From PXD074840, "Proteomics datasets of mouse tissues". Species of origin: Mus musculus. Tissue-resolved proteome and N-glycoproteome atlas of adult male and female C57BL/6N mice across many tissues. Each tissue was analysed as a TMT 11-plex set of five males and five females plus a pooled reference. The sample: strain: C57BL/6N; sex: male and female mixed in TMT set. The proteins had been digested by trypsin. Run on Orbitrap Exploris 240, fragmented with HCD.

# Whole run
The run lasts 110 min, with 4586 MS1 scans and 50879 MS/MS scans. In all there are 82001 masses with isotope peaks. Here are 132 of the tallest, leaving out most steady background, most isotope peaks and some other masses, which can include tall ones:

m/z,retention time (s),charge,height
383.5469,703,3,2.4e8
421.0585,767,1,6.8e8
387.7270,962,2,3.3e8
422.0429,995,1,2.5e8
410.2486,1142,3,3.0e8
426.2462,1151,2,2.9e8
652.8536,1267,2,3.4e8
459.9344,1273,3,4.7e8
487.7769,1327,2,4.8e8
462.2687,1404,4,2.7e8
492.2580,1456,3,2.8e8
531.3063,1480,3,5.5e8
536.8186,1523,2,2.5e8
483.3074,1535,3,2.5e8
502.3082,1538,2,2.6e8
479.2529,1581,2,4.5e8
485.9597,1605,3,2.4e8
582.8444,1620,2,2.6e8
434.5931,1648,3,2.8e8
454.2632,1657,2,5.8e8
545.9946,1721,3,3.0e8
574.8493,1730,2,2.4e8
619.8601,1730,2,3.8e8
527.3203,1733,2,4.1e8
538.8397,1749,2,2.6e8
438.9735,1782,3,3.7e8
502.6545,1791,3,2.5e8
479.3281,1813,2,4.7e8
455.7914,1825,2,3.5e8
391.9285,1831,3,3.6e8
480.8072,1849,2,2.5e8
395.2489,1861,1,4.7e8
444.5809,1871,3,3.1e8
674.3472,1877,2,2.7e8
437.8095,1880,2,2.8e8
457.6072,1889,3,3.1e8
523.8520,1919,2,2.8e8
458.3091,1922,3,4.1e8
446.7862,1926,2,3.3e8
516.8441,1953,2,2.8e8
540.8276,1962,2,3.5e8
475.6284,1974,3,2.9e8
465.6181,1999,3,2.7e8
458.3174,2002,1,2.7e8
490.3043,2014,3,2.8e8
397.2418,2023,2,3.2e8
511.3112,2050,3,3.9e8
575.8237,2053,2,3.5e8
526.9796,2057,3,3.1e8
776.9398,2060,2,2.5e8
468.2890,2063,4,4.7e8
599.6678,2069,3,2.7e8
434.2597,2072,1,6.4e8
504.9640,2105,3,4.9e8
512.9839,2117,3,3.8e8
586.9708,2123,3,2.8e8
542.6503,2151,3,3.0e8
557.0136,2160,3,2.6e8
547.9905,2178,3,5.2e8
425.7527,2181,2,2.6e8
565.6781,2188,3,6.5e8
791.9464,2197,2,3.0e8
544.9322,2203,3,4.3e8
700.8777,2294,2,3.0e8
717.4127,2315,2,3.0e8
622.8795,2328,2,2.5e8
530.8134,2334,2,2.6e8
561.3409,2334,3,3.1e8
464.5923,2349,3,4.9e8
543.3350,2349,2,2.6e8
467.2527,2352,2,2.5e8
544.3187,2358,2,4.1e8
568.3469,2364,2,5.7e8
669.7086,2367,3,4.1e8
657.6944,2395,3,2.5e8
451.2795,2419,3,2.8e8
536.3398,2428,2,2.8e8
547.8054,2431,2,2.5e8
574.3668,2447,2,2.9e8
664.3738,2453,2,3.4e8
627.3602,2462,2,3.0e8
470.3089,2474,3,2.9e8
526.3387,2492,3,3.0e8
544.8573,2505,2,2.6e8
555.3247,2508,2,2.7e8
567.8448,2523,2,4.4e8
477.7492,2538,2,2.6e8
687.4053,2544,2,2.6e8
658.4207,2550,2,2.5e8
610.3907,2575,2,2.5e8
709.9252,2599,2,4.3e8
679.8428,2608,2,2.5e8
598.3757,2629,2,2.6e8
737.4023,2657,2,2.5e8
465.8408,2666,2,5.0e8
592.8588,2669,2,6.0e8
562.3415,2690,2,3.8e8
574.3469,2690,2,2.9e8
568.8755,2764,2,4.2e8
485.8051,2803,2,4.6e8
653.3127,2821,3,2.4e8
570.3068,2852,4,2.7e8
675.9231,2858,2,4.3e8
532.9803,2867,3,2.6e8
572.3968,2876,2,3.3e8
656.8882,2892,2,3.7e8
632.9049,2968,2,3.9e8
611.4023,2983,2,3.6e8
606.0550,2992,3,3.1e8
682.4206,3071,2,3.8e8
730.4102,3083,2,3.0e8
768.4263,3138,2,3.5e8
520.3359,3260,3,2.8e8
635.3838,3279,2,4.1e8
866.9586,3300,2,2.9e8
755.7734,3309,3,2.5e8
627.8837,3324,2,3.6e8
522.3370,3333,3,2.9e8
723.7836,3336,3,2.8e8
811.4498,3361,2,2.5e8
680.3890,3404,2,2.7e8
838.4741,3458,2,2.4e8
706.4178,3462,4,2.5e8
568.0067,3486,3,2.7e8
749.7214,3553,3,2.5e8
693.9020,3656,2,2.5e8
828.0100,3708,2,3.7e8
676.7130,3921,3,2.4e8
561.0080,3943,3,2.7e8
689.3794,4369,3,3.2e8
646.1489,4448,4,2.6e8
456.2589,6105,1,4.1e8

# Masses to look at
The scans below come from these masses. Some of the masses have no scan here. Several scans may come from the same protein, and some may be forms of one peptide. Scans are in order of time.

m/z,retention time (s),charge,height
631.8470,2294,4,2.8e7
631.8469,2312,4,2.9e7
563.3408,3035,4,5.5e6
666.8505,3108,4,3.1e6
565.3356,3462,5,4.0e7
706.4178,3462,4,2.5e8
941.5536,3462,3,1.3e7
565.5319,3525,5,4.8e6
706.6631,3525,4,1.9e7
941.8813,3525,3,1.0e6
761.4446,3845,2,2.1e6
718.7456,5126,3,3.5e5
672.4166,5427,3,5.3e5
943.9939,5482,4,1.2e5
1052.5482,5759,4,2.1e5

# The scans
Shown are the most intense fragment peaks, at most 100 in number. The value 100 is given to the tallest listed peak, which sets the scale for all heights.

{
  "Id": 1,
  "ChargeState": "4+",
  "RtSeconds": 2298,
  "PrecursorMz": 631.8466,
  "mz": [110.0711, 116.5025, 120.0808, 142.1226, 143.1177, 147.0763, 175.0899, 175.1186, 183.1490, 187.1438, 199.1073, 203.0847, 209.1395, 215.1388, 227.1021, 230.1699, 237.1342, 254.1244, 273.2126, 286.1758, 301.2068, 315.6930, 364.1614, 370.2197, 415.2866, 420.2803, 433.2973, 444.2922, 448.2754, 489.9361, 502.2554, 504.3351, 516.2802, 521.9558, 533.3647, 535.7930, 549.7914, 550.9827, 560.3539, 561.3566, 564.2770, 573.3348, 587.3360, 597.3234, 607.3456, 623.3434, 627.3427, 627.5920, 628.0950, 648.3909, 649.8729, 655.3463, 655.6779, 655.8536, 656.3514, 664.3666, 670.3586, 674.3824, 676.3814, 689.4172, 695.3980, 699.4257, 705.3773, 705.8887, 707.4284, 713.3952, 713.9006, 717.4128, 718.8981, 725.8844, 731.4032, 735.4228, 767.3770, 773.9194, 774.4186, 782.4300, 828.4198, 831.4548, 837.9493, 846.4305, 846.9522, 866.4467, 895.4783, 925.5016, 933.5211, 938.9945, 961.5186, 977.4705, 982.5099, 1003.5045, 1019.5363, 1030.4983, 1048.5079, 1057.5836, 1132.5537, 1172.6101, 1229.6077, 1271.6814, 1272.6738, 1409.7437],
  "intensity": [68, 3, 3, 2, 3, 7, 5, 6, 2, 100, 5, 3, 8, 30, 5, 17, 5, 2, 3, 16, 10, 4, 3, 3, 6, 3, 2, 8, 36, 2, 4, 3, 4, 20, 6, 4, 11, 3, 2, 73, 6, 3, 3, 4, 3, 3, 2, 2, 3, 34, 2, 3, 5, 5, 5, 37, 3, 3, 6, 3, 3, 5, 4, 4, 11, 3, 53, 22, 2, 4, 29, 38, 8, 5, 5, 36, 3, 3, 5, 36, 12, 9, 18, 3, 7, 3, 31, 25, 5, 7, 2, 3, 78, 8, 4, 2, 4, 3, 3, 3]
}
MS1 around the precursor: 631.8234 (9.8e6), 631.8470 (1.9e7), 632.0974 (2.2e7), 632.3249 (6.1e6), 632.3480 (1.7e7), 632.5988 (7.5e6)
Leading candidate: [TMT6plex]-AFLSSPEHVNRPINGN[Deamidated]GK[TMT6plex]Q [90%]
Matched peaks:
147.0763: y1
504.3351: y2
676.3814: y4
1057.5836: y8
607.3456: y9++
664.3666: y10++
713.9006: y11++
782.4300: y12++
521.9558: y12+++
846.9522: y13++
895.4783: y14++
597.3234: y14+++
938.9945: y15++
301.2068: b1
448.2754: b2
561.3566: b3
648.3909: b4
735.4228: b5
961.5186: b7
549.7914: b8++
656.3514: b10++
489.9361: b11+++
982.5099: b16++
655.3463: b16+++
655.8536: y10-NH3++
837.9493: y13-H2O++
717.4128: b5-H2O
725.8844: b11-NH3++
773.9194: b12-H2O++
774.4186: b12-NH3++
273.2126: a1
420.2803: a2
533.3647: a3
707.4284: a5
933.5211: a7
627.3427: prec-H2O++++
627.5920: prec-NH3++++
199.1073: internal PE-CO
209.1395: internal HV-CO
227.1021: internal PE
237.1342: internal HV
364.1614: internal PEH
370.2197: internal VNR
415.2866: internal GK[TMT6plex]
587.3360: internal GN[Deamidated]GK[TMT6plex]
110.0711: imm. H
120.0808: imm. F
230.1699: intact tag
655.6779: b16+++ iso1

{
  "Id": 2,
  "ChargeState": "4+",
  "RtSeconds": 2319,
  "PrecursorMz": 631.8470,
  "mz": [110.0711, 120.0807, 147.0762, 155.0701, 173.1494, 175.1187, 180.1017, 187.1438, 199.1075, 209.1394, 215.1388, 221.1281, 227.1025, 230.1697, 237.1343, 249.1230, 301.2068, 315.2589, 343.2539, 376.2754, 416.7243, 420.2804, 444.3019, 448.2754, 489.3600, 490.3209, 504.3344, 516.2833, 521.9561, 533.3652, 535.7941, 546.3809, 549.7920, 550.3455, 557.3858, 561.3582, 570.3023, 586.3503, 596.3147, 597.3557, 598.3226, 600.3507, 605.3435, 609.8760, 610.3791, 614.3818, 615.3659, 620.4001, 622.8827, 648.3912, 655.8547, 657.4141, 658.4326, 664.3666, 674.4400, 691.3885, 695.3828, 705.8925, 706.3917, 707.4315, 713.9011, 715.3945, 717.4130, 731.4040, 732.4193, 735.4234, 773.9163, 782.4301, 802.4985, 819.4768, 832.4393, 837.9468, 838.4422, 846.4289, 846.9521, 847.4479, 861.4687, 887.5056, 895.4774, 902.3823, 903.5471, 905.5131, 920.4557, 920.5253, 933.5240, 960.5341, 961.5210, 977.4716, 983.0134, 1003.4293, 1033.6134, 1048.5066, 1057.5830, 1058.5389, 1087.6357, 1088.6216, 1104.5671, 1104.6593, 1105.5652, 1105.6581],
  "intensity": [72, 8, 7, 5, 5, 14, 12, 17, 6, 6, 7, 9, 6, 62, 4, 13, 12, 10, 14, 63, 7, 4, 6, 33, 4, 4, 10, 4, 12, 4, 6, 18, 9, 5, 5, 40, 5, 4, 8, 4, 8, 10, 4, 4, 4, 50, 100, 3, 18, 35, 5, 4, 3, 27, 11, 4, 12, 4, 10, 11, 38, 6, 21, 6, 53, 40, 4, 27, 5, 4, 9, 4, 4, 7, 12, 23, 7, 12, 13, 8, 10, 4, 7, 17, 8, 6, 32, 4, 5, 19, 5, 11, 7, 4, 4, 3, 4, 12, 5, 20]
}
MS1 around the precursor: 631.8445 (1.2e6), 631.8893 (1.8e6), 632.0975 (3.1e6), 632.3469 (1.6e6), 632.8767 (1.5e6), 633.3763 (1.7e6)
Same precursor as scan 1 and at about the same time. A modification may sit on another residue here, which would move the fragments between the two sites. The peaks in common include that scan's y2, y8, y10++, y11++, y12++, y12+++, y13++ and y14++.
Leading candidate: [TMT6plex]-AFLSSPEHVNRPIN[Deamidated]GNGK[TMT6plex]Q [98%]
Matched peaks:
147.0762: y1
504.3344: y2
732.4193: y5
847.4479: y6
960.5341: y7
1057.5830: y8
664.3666: y10++
713.9011: y11++
782.4301: y12++
521.9561: y12+++
846.9521: y13++
895.4774: y14++
301.2068: b1
448.2754: b2
561.3582: b3
648.3912: b4
735.4234: b5
961.5210: b7
549.7920: b8++
598.3226: b14+++
715.3945: y5-NH3
655.8547: y10-NH3++
837.9468: y13-H2O++
838.4422: y13-NH3++
717.4130: b5-H2O
773.9163: b12-H2O++
420.2804: a2
533.3652: a3
620.4001: a4
707.4315: a5
933.5240: a7
199.1075: internal PE-CO
209.1394: internal HV-CO
227.1025: internal PE
237.1343: internal HV
586.3503: internal GNGK[TMT6plex]
110.0711: imm. H
120.0807: imm. F
230.1697: intact tag

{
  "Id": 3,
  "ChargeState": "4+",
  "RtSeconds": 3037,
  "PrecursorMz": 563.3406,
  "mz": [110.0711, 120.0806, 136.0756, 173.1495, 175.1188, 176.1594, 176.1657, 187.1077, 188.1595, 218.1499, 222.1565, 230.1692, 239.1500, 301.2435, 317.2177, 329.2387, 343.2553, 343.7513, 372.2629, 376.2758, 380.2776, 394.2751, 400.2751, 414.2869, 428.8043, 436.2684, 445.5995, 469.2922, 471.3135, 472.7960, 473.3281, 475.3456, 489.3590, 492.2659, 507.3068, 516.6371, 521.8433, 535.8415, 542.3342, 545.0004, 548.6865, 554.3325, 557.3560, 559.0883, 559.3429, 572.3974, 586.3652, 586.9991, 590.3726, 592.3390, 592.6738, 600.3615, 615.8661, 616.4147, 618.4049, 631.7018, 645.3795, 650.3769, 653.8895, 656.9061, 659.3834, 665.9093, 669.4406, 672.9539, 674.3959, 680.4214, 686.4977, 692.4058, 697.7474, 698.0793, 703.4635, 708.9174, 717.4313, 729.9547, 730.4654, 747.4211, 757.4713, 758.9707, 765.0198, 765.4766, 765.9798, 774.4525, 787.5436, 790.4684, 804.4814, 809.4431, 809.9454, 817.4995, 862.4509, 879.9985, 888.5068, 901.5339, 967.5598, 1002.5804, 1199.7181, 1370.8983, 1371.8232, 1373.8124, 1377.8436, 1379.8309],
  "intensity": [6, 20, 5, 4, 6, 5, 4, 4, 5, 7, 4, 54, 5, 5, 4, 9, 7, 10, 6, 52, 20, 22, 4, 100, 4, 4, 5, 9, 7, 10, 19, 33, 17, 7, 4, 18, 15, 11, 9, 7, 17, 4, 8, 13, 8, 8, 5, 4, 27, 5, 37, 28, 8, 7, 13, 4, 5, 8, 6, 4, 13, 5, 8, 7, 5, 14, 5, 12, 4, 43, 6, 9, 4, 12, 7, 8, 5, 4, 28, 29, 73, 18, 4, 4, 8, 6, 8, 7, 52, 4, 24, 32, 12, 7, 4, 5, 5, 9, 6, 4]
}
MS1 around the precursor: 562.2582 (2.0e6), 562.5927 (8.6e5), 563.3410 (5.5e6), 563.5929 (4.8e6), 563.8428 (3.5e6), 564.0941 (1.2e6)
Leading candidate: [TMT6plex]-LEK[TMT6plex]DRFSVNLDVK[TMT6plex] [99%]
Matched peaks:
376.2758: y1
475.3456: y2
590.3726: y3
703.4635: y4
817.4995: y5
653.8895: y9++
343.2553: b1
472.7960: b4++
445.5995: b7+++
717.4313: b8++
774.4525: b9++
516.6371: b9+++
554.3325: b10+++
888.5068: b11++
592.6738: b11+++
645.3795: y9-NH3++
542.3342: b5-NH3++
615.8661: b6-NH3++
659.3834: b7-NH3++
708.9174: b8-NH3++
879.9985: b11-NH3++
559.0883: prec-NH3++++
120.0806: imm. F
230.1692: intact tag
559.3429: prec-NH3++++ iso1
Further peaks fit a co-eluting peptide: [TMT6plex]-VK[TMT6plex]TPWELK[TMT6plex] [z=3] - y2 489.3590, y3 618.4049, b2 686.4977, b3 787.5436, y4 804.4814, y5 901.5339, y6 1002.5804, b6 1199.7181

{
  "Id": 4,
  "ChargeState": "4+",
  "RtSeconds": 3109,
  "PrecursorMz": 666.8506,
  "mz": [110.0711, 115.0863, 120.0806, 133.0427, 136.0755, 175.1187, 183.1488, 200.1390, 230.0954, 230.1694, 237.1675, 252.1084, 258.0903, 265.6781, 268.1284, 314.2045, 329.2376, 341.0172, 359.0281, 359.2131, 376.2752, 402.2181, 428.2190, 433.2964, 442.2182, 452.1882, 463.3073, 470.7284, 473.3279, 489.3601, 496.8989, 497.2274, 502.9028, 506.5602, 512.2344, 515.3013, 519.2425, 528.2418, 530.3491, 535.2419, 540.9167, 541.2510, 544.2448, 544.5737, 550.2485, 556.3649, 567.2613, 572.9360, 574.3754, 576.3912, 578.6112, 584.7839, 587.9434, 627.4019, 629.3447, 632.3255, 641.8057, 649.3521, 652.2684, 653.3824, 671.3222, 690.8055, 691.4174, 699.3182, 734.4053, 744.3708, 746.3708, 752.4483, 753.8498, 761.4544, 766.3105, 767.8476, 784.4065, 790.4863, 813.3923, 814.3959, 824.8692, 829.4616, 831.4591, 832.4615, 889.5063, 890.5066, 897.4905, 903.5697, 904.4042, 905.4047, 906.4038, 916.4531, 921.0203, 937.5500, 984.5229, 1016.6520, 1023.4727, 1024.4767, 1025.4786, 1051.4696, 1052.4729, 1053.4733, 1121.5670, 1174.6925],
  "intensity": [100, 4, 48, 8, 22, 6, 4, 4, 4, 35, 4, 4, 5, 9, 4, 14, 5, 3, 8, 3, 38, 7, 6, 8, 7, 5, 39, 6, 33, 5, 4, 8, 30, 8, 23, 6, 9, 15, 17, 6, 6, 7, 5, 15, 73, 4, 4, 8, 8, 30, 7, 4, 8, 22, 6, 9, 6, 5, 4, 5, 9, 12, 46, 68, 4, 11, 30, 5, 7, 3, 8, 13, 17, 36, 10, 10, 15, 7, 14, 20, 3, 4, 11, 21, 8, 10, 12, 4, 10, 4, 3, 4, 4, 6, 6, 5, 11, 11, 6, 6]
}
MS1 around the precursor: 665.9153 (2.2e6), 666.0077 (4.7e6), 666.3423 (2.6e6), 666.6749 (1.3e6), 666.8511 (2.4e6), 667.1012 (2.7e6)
Leading candidate: [TMT6plex]-EC[Carbamidomethyl]INHGDLNDHNILVDLSK[TMT6plex] [99%]
Matched peaks:
376.2752: y1
463.3073: y2
576.3912: y3
691.4174: y4
790.4863: y5
903.5697: y6
1016.6520: y7
359.2131: b1
519.2425: b2
632.3255: b3
746.3708: b4
442.2182: b5++
470.7284: b6++
528.2418: b7++
584.7839: b8++
641.8057: b9++
699.3182: b10++
767.8476: b11++
512.2344: b11+++
824.8692: b12++
550.2485: b12+++
587.9434: b13+++
690.8055: b10-NH3++
252.1084: internal NH
110.0711: imm. H
133.0427: imm. C(cam)
230.1694: intact tag

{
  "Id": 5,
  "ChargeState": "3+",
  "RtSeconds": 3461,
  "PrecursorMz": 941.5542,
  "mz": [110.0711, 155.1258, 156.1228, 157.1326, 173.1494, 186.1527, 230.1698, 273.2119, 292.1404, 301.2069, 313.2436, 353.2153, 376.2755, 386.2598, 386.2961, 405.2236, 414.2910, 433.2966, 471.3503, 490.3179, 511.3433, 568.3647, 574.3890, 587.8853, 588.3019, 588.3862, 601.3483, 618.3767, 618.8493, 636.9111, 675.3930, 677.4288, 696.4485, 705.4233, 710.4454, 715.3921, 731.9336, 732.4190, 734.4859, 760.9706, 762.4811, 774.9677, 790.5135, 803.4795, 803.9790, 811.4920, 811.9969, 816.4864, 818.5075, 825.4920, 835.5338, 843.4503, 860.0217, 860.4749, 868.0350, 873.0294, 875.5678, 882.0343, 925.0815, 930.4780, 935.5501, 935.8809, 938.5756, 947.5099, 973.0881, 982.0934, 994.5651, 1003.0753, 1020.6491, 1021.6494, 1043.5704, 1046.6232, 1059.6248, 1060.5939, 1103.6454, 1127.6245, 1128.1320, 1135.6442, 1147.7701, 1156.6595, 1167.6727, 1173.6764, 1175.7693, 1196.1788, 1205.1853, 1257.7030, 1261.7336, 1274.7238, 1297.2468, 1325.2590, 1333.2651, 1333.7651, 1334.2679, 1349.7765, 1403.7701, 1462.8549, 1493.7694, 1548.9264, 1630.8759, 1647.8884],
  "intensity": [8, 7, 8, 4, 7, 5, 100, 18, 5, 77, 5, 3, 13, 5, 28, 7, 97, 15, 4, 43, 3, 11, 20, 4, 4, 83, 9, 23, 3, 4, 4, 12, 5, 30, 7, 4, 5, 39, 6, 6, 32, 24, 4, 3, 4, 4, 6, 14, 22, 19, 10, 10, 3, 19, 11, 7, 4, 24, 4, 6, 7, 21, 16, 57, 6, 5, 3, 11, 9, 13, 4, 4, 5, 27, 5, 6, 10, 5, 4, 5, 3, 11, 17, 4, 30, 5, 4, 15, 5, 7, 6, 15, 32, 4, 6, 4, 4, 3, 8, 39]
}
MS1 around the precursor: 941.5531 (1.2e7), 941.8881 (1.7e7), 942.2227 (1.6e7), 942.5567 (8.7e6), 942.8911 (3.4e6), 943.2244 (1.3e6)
Leading candidate: [TMT6plex]-ALPGHLK[TMT6plex]PFETLLSQNQGGK[TMT6plex] [99%]
Matched peaks:
376.2755: y1
433.2966: y2
490.3179: y3
618.3767: y4
732.4190: y5
860.4749: y6
947.5099: y7
1060.5939: y8
1173.6764: y9
1274.7238: y10
1403.7701: y11
1647.8884: y13
1003.0753: y14++
1059.6248: y15++
1156.6595: y17++
1205.1853: y18++
1261.7336: y19++
301.2069: b1
414.2910: b2
511.3433: b3
568.3647: b4
705.4233: b5
353.2153: b5++
818.5075: b6
1175.7693: b7
588.3862: b7++
636.9111: b8++
710.4454: b9++
1548.9264: b10
774.9677: b10++
825.4920: b11++
882.0343: b12++
938.5756: b13++
982.0934: b14++
601.3483: y4-NH3
715.3921: y5-NH3
843.4503: y6-NH3
930.4780: y7-NH3
1043.5704: y8-NH3
1257.7030: y10-NH3
1630.8759: y13-NH3
994.5651: y14-NH3++
1196.1788: y18-H2O++
816.4864: b11-H2O++
873.0294: b12-H2O++
973.0881: b14-H2O++
273.2119: a1
386.2961: a2
677.4288: a5
790.5135: a6
1147.7701: a7
935.5501: prec-H2O+++
935.8809: prec-NH3+++
292.1404: internal PGH
405.2236: internal LPGH
471.3503: internal LK[TMT6plex]
588.3019: internal PFETL
762.4811: internal PGHLK[TMT6plex]
110.0711: imm. H
230.1698: intact tag

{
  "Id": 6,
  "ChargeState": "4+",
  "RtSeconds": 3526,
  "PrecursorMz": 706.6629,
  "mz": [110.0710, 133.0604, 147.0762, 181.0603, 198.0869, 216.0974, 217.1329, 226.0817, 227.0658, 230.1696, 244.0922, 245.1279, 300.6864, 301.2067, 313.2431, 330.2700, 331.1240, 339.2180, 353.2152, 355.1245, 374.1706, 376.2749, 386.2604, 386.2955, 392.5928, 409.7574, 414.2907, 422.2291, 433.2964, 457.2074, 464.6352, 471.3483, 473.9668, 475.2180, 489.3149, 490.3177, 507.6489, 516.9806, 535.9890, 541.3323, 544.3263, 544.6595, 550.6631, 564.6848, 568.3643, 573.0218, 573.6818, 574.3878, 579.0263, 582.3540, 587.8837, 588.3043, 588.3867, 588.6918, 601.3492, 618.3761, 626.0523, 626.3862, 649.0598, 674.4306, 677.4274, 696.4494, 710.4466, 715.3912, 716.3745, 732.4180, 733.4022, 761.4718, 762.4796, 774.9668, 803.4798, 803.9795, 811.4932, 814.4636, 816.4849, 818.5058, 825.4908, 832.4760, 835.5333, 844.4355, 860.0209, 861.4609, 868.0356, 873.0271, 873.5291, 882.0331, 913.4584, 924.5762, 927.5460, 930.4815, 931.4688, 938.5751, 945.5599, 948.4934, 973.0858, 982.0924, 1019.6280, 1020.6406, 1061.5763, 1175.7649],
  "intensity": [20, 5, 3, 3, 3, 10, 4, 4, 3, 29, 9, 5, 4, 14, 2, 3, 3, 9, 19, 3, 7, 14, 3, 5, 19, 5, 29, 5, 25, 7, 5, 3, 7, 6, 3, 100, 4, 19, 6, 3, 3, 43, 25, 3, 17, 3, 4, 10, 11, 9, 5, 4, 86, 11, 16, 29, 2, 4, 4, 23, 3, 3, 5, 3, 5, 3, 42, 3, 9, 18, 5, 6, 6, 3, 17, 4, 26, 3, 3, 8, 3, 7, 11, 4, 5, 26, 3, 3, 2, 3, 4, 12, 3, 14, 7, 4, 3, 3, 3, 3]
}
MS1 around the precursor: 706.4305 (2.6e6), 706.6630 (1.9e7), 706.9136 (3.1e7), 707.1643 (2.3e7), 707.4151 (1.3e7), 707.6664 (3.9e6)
Against scan 5, this peptide measures about 0.98 Da heavier. Recurring here: scan 5's b11++, b12++, b13++, b14++, y1, y2, y3 and y4. Shifted by that mass: scan 5's y5 to 733.4022, y6 to 861.4609, y7 to 948.4934, y8 to 1061.5763.
Leading candidate: [TMT6plex]-ALPGHLK[TMT6plex]PFETLLSQN[Deamidated]QGGK[TMT6plex] [95%]
Matched peaks:
376.2749: y1
433.2964: y2
490.3177: y3
618.3761: y4
733.4022: y5
861.4609: y6
948.4934: y7
1061.5763: y8
301.2067: b1
414.2907: b2
568.3643: b4
353.2152: b5++
818.5058: b6
409.7574: b6++
1175.7649: b7
588.3867: b7++
392.5928: b7+++
710.4466: b9++
473.9668: b9+++
774.9668: b10++
516.9806: b10+++
825.4908: b11++
550.6631: b11+++
882.0331: b12++
938.5751: b13++
626.0523: b13+++
982.0924: b14++
601.3492: y4-NH3
716.3745: y5-NH3
844.4355: y6-NH3
930.4815: y7-H2O
931.4688: y7-NH3
816.4849: b11-H2O++
873.0271: b12-H2O++
973.0858: b14-H2O++
386.2955: a2
198.0869: internal SQ-H2O
216.0974: internal SQ
217.1329: internal PF-CO
244.0922: internal QN[Deamidated]
245.1279: internal PF
331.1240: internal SQN[Deamidated]
374.1706: internal PFE
471.3483: internal LK[TMT6plex]
475.2180: internal PFET
588.3043: internal PFETL
762.4796: internal PGHLK[TMT6plex]
110.0710: imm. H
230.1696: intact tag
626.3862: b13+++ iso1
873.5291: b12-H2O++ iso1

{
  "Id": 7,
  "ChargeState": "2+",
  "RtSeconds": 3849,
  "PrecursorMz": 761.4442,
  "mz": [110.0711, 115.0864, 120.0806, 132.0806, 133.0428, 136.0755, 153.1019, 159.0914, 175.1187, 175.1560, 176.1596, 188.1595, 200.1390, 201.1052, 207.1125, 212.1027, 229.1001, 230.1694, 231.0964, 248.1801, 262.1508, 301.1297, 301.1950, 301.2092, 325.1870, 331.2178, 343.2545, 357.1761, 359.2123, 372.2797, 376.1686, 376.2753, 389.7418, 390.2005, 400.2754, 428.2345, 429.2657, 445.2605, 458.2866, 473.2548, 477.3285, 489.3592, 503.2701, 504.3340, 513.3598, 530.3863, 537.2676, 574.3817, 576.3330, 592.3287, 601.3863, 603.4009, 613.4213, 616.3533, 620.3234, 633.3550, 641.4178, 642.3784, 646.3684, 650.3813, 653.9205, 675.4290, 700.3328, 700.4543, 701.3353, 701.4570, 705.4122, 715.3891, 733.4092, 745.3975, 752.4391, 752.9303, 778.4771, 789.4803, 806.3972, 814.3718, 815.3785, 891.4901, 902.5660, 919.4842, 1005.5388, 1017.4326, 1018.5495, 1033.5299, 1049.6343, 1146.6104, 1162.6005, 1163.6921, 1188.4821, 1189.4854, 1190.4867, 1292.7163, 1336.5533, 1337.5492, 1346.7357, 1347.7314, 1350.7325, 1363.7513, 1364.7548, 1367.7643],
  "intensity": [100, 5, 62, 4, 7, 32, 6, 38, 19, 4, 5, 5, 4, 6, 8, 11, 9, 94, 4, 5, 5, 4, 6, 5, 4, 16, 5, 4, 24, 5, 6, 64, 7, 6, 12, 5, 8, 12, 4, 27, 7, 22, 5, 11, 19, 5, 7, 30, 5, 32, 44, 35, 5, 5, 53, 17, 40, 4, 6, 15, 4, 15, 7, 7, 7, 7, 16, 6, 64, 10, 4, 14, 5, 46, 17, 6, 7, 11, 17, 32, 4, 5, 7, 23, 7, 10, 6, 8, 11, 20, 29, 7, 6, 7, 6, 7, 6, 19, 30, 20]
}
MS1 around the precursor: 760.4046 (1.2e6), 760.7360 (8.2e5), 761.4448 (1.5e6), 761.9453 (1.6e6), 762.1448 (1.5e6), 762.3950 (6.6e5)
Leading candidate: [TMT6plex]-ENFIWNLK[TMT6plex] [99%]
Matched peaks:
376.2753: y1
489.3592: y2
603.4009: y3
789.4803: y4
902.5660: y5
1049.6343: y6
359.2123: b1
473.2548: b2
620.3234: b3
733.4092: b4
919.4842: b5
1033.5299: b6
1146.6104: b7
331.2178: a1
445.2605: a2
592.3287: a3
705.4122: a4
891.4901: a5
1005.5388: a6
752.4391: prec-H2O++
752.9303: prec-NH3++
120.0806: imm. F
159.0914: imm. W
230.1694: intact tag

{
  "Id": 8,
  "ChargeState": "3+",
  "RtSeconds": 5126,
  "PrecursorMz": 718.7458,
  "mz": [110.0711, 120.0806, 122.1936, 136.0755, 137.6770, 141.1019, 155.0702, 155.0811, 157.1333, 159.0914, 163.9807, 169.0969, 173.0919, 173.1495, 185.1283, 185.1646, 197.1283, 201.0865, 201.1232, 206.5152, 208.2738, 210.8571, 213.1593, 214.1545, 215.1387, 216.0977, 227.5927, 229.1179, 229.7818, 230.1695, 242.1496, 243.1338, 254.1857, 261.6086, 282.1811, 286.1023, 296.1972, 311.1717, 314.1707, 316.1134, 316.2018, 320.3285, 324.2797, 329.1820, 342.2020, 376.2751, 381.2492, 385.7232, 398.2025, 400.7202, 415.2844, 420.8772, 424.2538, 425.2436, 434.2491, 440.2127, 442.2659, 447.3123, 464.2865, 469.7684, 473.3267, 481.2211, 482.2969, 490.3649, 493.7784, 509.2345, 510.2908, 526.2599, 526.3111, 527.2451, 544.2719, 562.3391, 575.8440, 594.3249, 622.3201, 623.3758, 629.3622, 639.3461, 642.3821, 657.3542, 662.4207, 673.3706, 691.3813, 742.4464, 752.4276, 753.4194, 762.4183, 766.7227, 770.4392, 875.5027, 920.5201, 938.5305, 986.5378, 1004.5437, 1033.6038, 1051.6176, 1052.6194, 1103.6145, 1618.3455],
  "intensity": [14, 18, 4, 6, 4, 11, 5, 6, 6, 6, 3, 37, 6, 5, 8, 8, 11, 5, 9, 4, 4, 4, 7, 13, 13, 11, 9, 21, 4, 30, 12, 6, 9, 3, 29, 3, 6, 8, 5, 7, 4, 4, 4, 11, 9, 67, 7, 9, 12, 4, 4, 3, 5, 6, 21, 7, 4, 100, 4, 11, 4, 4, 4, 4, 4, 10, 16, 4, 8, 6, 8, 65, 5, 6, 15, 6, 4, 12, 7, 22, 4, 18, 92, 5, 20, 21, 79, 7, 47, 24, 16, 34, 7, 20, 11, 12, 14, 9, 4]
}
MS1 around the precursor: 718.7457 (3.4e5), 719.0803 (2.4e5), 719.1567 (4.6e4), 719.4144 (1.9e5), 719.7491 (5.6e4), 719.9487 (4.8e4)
Leading candidate: QLSQSLLPAIVELAEDAK[TMT6plex] [99%]
Matched peaks:
376.2751: y1
447.3123: y2
562.3391: y3
691.3813: y4
762.4183: y5
875.5027: y6
1004.5437: y7
1103.6145: y8
242.1496: b2
329.1820: b3
544.2719: b5
657.3542: b6
770.4392: b7
938.5305: b9
1051.6176: b10
673.3706: y4-H2O
986.5378: y7-H2O
311.1717: b3-H2O
440.2127: b4-NH3
526.2599: b5-H2O
527.2451: b5-NH3
639.3461: b6-H2O
752.4276: b7-H2O
753.4194: b7-NH3
920.5201: b9-H2O
1033.6038: b10-H2O
214.1545: a2
629.3622: a6
742.4464: a7
141.1019: internal PA-CO
157.1333: internal AI-CO
169.0969: internal PA
173.0919: internal AE-CO
185.1283: internal AI
185.1646: internal IV-CO
201.0865: internal AE
201.1232: internal LS
213.1593: internal IV
215.1387: internal EL-CO
216.0977: internal SQ
229.1179: internal VE
243.1338: internal EL
282.1811: internal LPA
314.1707: internal ELA
316.1134: internal AED
342.2020: internal IVE
381.2492: internal PAIV
442.2659: internal QSLL
510.2908: internal PAIVE
623.3758: internal PAIVEL
230.1695: intact tag
1052.6194: b10 iso1

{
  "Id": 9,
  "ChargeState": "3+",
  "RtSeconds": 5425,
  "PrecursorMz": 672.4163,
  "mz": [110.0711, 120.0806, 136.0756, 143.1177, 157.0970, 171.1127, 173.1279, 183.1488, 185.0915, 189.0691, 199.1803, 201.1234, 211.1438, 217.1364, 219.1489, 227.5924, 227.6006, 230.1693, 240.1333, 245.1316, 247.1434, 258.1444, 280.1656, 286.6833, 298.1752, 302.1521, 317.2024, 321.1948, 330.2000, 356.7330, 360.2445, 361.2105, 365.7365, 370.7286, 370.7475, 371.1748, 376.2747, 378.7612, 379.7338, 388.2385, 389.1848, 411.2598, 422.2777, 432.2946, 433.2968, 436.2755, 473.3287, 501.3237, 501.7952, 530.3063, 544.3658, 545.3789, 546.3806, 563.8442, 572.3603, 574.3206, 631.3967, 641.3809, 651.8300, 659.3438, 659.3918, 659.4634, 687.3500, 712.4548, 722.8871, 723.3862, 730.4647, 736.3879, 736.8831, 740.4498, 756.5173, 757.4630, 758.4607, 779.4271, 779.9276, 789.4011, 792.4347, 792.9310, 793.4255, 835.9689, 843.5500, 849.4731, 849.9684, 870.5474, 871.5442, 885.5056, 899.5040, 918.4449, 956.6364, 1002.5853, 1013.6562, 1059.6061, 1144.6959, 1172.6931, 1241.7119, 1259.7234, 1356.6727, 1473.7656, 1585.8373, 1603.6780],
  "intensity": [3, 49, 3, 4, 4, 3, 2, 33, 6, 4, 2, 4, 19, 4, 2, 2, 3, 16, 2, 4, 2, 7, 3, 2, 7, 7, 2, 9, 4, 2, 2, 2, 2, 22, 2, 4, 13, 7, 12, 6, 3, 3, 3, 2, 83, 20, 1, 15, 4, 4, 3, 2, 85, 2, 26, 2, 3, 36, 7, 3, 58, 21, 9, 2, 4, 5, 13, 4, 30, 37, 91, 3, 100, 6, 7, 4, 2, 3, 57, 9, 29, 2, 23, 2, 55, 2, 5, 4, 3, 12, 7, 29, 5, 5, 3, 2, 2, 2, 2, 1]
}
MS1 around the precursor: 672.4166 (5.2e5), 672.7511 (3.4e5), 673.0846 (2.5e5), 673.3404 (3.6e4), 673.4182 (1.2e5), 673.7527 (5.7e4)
Leading candidate: [TMT6plex]-SALASVIMGLSPILGK[TMT6plex] [99%]
Matched peaks:
376.2747: y1
433.2968: y2
546.3806: y3
659.4634: y4
756.5173: y5
378.7612: y5++
843.5500: y6
422.2777: y6++
956.6364: y7
1013.6562: y8
1144.6959: y9
317.2024: b1
388.2385: b2
501.3237: b3
572.3603: b4
659.3918: b5
758.4607: b6
871.5442: b7
1002.5853: b8
1059.6061: b9
1172.6931: b10
1259.7234: b11
563.8442: y9-H2O++
641.3809: b5-H2O
740.4498: b6-H2O
1241.7119: b11-H2O
360.2445: a2
473.3287: a3
544.3658: a4
631.3967: a5
730.4647: a6
143.1177: internal GL-CO
157.0970: internal SP-CO
171.1127: internal GL
173.1279: internal LS-CO
183.1488: internal PI-CO
185.0915: internal SP
189.0691: internal MG
201.1234: internal LS
211.1438: internal PI
217.1364: internal IM-CO
240.1333: internal ASV-H2O
245.1316: internal IM
258.1444: internal ASV
280.1656: internal LSP-H2O
298.1752: internal LSP
302.1521: internal IMG
389.1848: internal MGLS
411.2598: internal LSPI
230.1693: intact tag

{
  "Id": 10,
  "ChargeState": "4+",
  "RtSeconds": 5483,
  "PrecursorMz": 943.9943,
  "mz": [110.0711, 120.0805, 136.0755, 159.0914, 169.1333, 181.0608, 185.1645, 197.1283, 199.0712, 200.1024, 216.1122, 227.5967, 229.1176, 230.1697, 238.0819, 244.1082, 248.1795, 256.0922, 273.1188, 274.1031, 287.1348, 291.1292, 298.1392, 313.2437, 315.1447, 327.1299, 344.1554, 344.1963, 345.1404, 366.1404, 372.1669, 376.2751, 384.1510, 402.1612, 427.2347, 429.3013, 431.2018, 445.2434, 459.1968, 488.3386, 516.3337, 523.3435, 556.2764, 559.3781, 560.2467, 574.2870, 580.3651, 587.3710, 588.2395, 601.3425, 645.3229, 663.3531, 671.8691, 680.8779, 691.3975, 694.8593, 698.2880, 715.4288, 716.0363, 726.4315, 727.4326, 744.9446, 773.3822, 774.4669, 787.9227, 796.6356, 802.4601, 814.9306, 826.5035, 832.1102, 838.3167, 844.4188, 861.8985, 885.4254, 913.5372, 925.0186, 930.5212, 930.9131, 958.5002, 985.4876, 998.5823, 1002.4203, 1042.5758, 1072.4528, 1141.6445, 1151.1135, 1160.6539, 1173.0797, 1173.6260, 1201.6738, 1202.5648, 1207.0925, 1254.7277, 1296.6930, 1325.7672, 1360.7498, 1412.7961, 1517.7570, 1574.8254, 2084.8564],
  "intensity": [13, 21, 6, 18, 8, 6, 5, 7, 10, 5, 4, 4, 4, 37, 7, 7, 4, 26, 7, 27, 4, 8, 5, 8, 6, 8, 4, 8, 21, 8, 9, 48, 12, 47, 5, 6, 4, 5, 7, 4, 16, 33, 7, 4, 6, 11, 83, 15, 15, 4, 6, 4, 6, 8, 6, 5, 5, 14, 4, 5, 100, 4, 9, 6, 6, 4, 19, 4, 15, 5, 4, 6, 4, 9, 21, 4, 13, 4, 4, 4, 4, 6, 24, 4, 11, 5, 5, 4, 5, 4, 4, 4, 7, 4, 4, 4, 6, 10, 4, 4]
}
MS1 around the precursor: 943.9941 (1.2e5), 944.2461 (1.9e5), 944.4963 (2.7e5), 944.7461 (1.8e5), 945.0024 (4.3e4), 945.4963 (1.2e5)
Leading candidate: [Acetyl]-SSGAGWQSQASAK[TMT6plex]PVFTEAQASALVESVFGFK[TMT6plex] [99%]
Matched peaks:
376.2751: y1
523.3435: y2
580.3651: y3
727.4326: y4
826.5035: y5
913.5372: y6
1042.5758: y7
1141.6445: y8
1254.7277: y9
1325.7672: y10
1412.7961: y11
274.1031: b3
345.1404: b4
402.1612: b5
588.2395: b6
1002.4203: b10
1517.7570: b13
199.0712: b2-H2O
256.0922: b3-H2O
327.1299: b4-H2O
384.1510: b5-H2O
698.2880: b7-H2O
560.2467: a6
169.1333: internal PV-CO
197.1283: internal PV
200.1024: internal QA
216.1122: internal GW-CO
229.1176: internal VE
244.1082: internal GW
273.1188: internal SGAG
287.1348: internal SQA
315.1447: internal WQ
344.1554: internal QSQ
344.1963: internal PVF
372.1669: internal GWQ
429.3013: internal AK[TMT6plex]
445.2434: internal PVFT
459.1968: internal GWQS
516.3337: internal SAK[TMT6plex]
574.2870: internal PVFTE
587.3710: internal ASAK[TMT6plex]
645.3229: internal PVFTEA
120.0805: imm. F
159.0914: imm. W
230.1697: intact tag

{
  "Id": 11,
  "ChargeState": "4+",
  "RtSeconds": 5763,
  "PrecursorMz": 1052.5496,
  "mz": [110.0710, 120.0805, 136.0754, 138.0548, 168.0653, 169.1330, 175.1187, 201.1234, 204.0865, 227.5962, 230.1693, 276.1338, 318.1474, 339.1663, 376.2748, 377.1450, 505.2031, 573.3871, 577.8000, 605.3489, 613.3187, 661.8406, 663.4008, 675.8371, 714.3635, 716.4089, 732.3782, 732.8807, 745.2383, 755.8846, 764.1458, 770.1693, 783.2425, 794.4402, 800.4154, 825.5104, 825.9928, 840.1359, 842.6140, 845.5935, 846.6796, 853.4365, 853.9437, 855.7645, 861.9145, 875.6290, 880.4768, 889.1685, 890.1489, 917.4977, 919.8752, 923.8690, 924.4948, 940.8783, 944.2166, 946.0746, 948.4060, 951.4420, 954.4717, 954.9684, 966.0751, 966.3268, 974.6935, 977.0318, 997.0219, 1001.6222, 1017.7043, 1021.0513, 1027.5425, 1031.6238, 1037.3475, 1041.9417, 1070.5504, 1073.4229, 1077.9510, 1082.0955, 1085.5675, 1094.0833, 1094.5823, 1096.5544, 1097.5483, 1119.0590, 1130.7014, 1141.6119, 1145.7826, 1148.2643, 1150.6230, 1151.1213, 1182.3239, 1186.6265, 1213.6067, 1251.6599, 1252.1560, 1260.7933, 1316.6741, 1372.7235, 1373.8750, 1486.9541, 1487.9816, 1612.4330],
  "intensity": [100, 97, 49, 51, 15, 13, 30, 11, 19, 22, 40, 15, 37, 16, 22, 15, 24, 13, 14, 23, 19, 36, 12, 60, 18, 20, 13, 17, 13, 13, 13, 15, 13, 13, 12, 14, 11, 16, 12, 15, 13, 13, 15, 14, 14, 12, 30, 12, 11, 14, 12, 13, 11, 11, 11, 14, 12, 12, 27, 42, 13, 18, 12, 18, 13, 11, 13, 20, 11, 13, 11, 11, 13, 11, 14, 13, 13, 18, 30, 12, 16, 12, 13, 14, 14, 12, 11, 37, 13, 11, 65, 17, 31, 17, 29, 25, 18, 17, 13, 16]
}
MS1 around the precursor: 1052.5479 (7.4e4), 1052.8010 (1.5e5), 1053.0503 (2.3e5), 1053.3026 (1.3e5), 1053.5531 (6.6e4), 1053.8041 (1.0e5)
Leading candidate: [TMT6plex]-LFDQFFGEHLLESDLFSTATSLSPFYLRPPSFLR [90%]
Matched peaks:
175.1187: y1
716.4089: y6
977.0318: y17++
1094.0833: y19++
1150.6230: y20++
1251.6599: y22++
1372.7235: y24++
605.3489: b3
880.4768: b5
1027.5425: b6
1213.6067: b8
675.8371: b9++
732.3782: b10++
853.4365: b12++
954.4717: b14++
917.4977: y16-H2O++
1085.5675: y19-NH3++
1141.6119: y20-H2O++
1119.0590: b17-H2O++
110.0710: imm. H
120.0805: imm. F
136.0754: imm. Y
230.1693: intact tag
732.8807: b10++ iso1
853.9437: b12++ iso1
954.9684: b14++ iso1
1094.5823: y19++ iso1
1252.1560: y22++ iso1

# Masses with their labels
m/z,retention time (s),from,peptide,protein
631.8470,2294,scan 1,[TMT6plex]-AFLSSPEHVNRPINGN[Deamidated]GK[TMT6plex]Q,Gstp1 (or a close relative)
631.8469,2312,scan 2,[TMT6plex]-AFLSSPEHVNRPIN[Deamidated]GNGK[TMT6plex]Q,Gstp1 (or a close relative)
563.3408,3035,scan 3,[TMT6plex]-LEK[TMT6plex]DRFSVNLDVK[TMT6plex],Cryab
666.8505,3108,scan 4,[TMT6plex]-EC[Carbamidomethyl]INHGDLNDHNILVDLSK[TMT6plex],Hykk
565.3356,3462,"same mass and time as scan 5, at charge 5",[TMT6plex]-ALPGHLK[TMT6plex]PFETLLSQNQGGK[TMT6plex],Gstp1 (or a close relative)
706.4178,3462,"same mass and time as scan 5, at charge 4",[TMT6plex]-ALPGHLK[TMT6plex]PFETLLSQNQGGK[TMT6plex],Gstp1 (or a close relative)
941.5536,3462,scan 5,[TMT6plex]-ALPGHLK[TMT6plex]PFETLLSQNQGGK[TMT6plex],Gstp1 (or a close relative)
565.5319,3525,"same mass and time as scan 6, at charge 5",[TMT6plex]-ALPGHLK[TMT6plex]PFETLLSQN[Deamidated]QGGK[TMT6plex],Gstp1 (or a close relative)
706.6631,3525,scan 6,[TMT6plex]-ALPGHLK[TMT6plex]PFETLLSQN[Deamidated]QGGK[TMT6plex],Gstp1 (or a close relative)
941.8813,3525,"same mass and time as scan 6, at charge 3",[TMT6plex]-ALPGHLK[TMT6plex]PFETLLSQN[Deamidated]QGGK[TMT6plex],Gstp1 (or a close relative)
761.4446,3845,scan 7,[TMT6plex]-ENFIWNLK[TMT6plex],Hykk
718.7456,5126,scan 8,QLSQSLLPAIVELAEDAK[TMT6plex],Ppp2r1a (or a close relative)
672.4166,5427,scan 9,[TMT6plex]-SALASVIMGLSPILGK[TMT6plex],Ppp2r1a
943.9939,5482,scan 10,[Acetyl]-SSGAGWQSQASAK[TMT6plex]PVFTEAQASALVESVFGFK[TMT6plex],Hykk
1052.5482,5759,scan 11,[TMT6plex]-LFDQFFGEHLLESDLFSTATSLSPFYLRPPSFLR,Cryab

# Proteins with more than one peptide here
- Scans 1, 2, 5 and 6: 2 peptides of Glutathione S-transferase P 1 (Gstp1, P19157). These scans cover residues 122-141 and 192-210 of its 210 residues. Each could also come from a close relative.
- Scans 3 and 11: 2 peptides of Alpha-crystallin B chain (Cryab, P23927). These scans cover residues 23-56 and 70-82 of its 175 residues.
- Scans 4, 7 and 10: 3 peptides of Hydroxylysine kinase (Hykk, Q5U5V2). These scans cover residues 2-33, 175-182 and 223-241 of its 376 residues.
- Scans 8 and 9: 2 peptides of Serine/threonine-protein phosphatase 2A 65 kDa regulatory subunit A alpha isoform (Ppp2r1a, Q76MZ3). These scans cover residues 343-358 and 399-416 of its 589 residues. 1 of the peptides could also come from a close relative.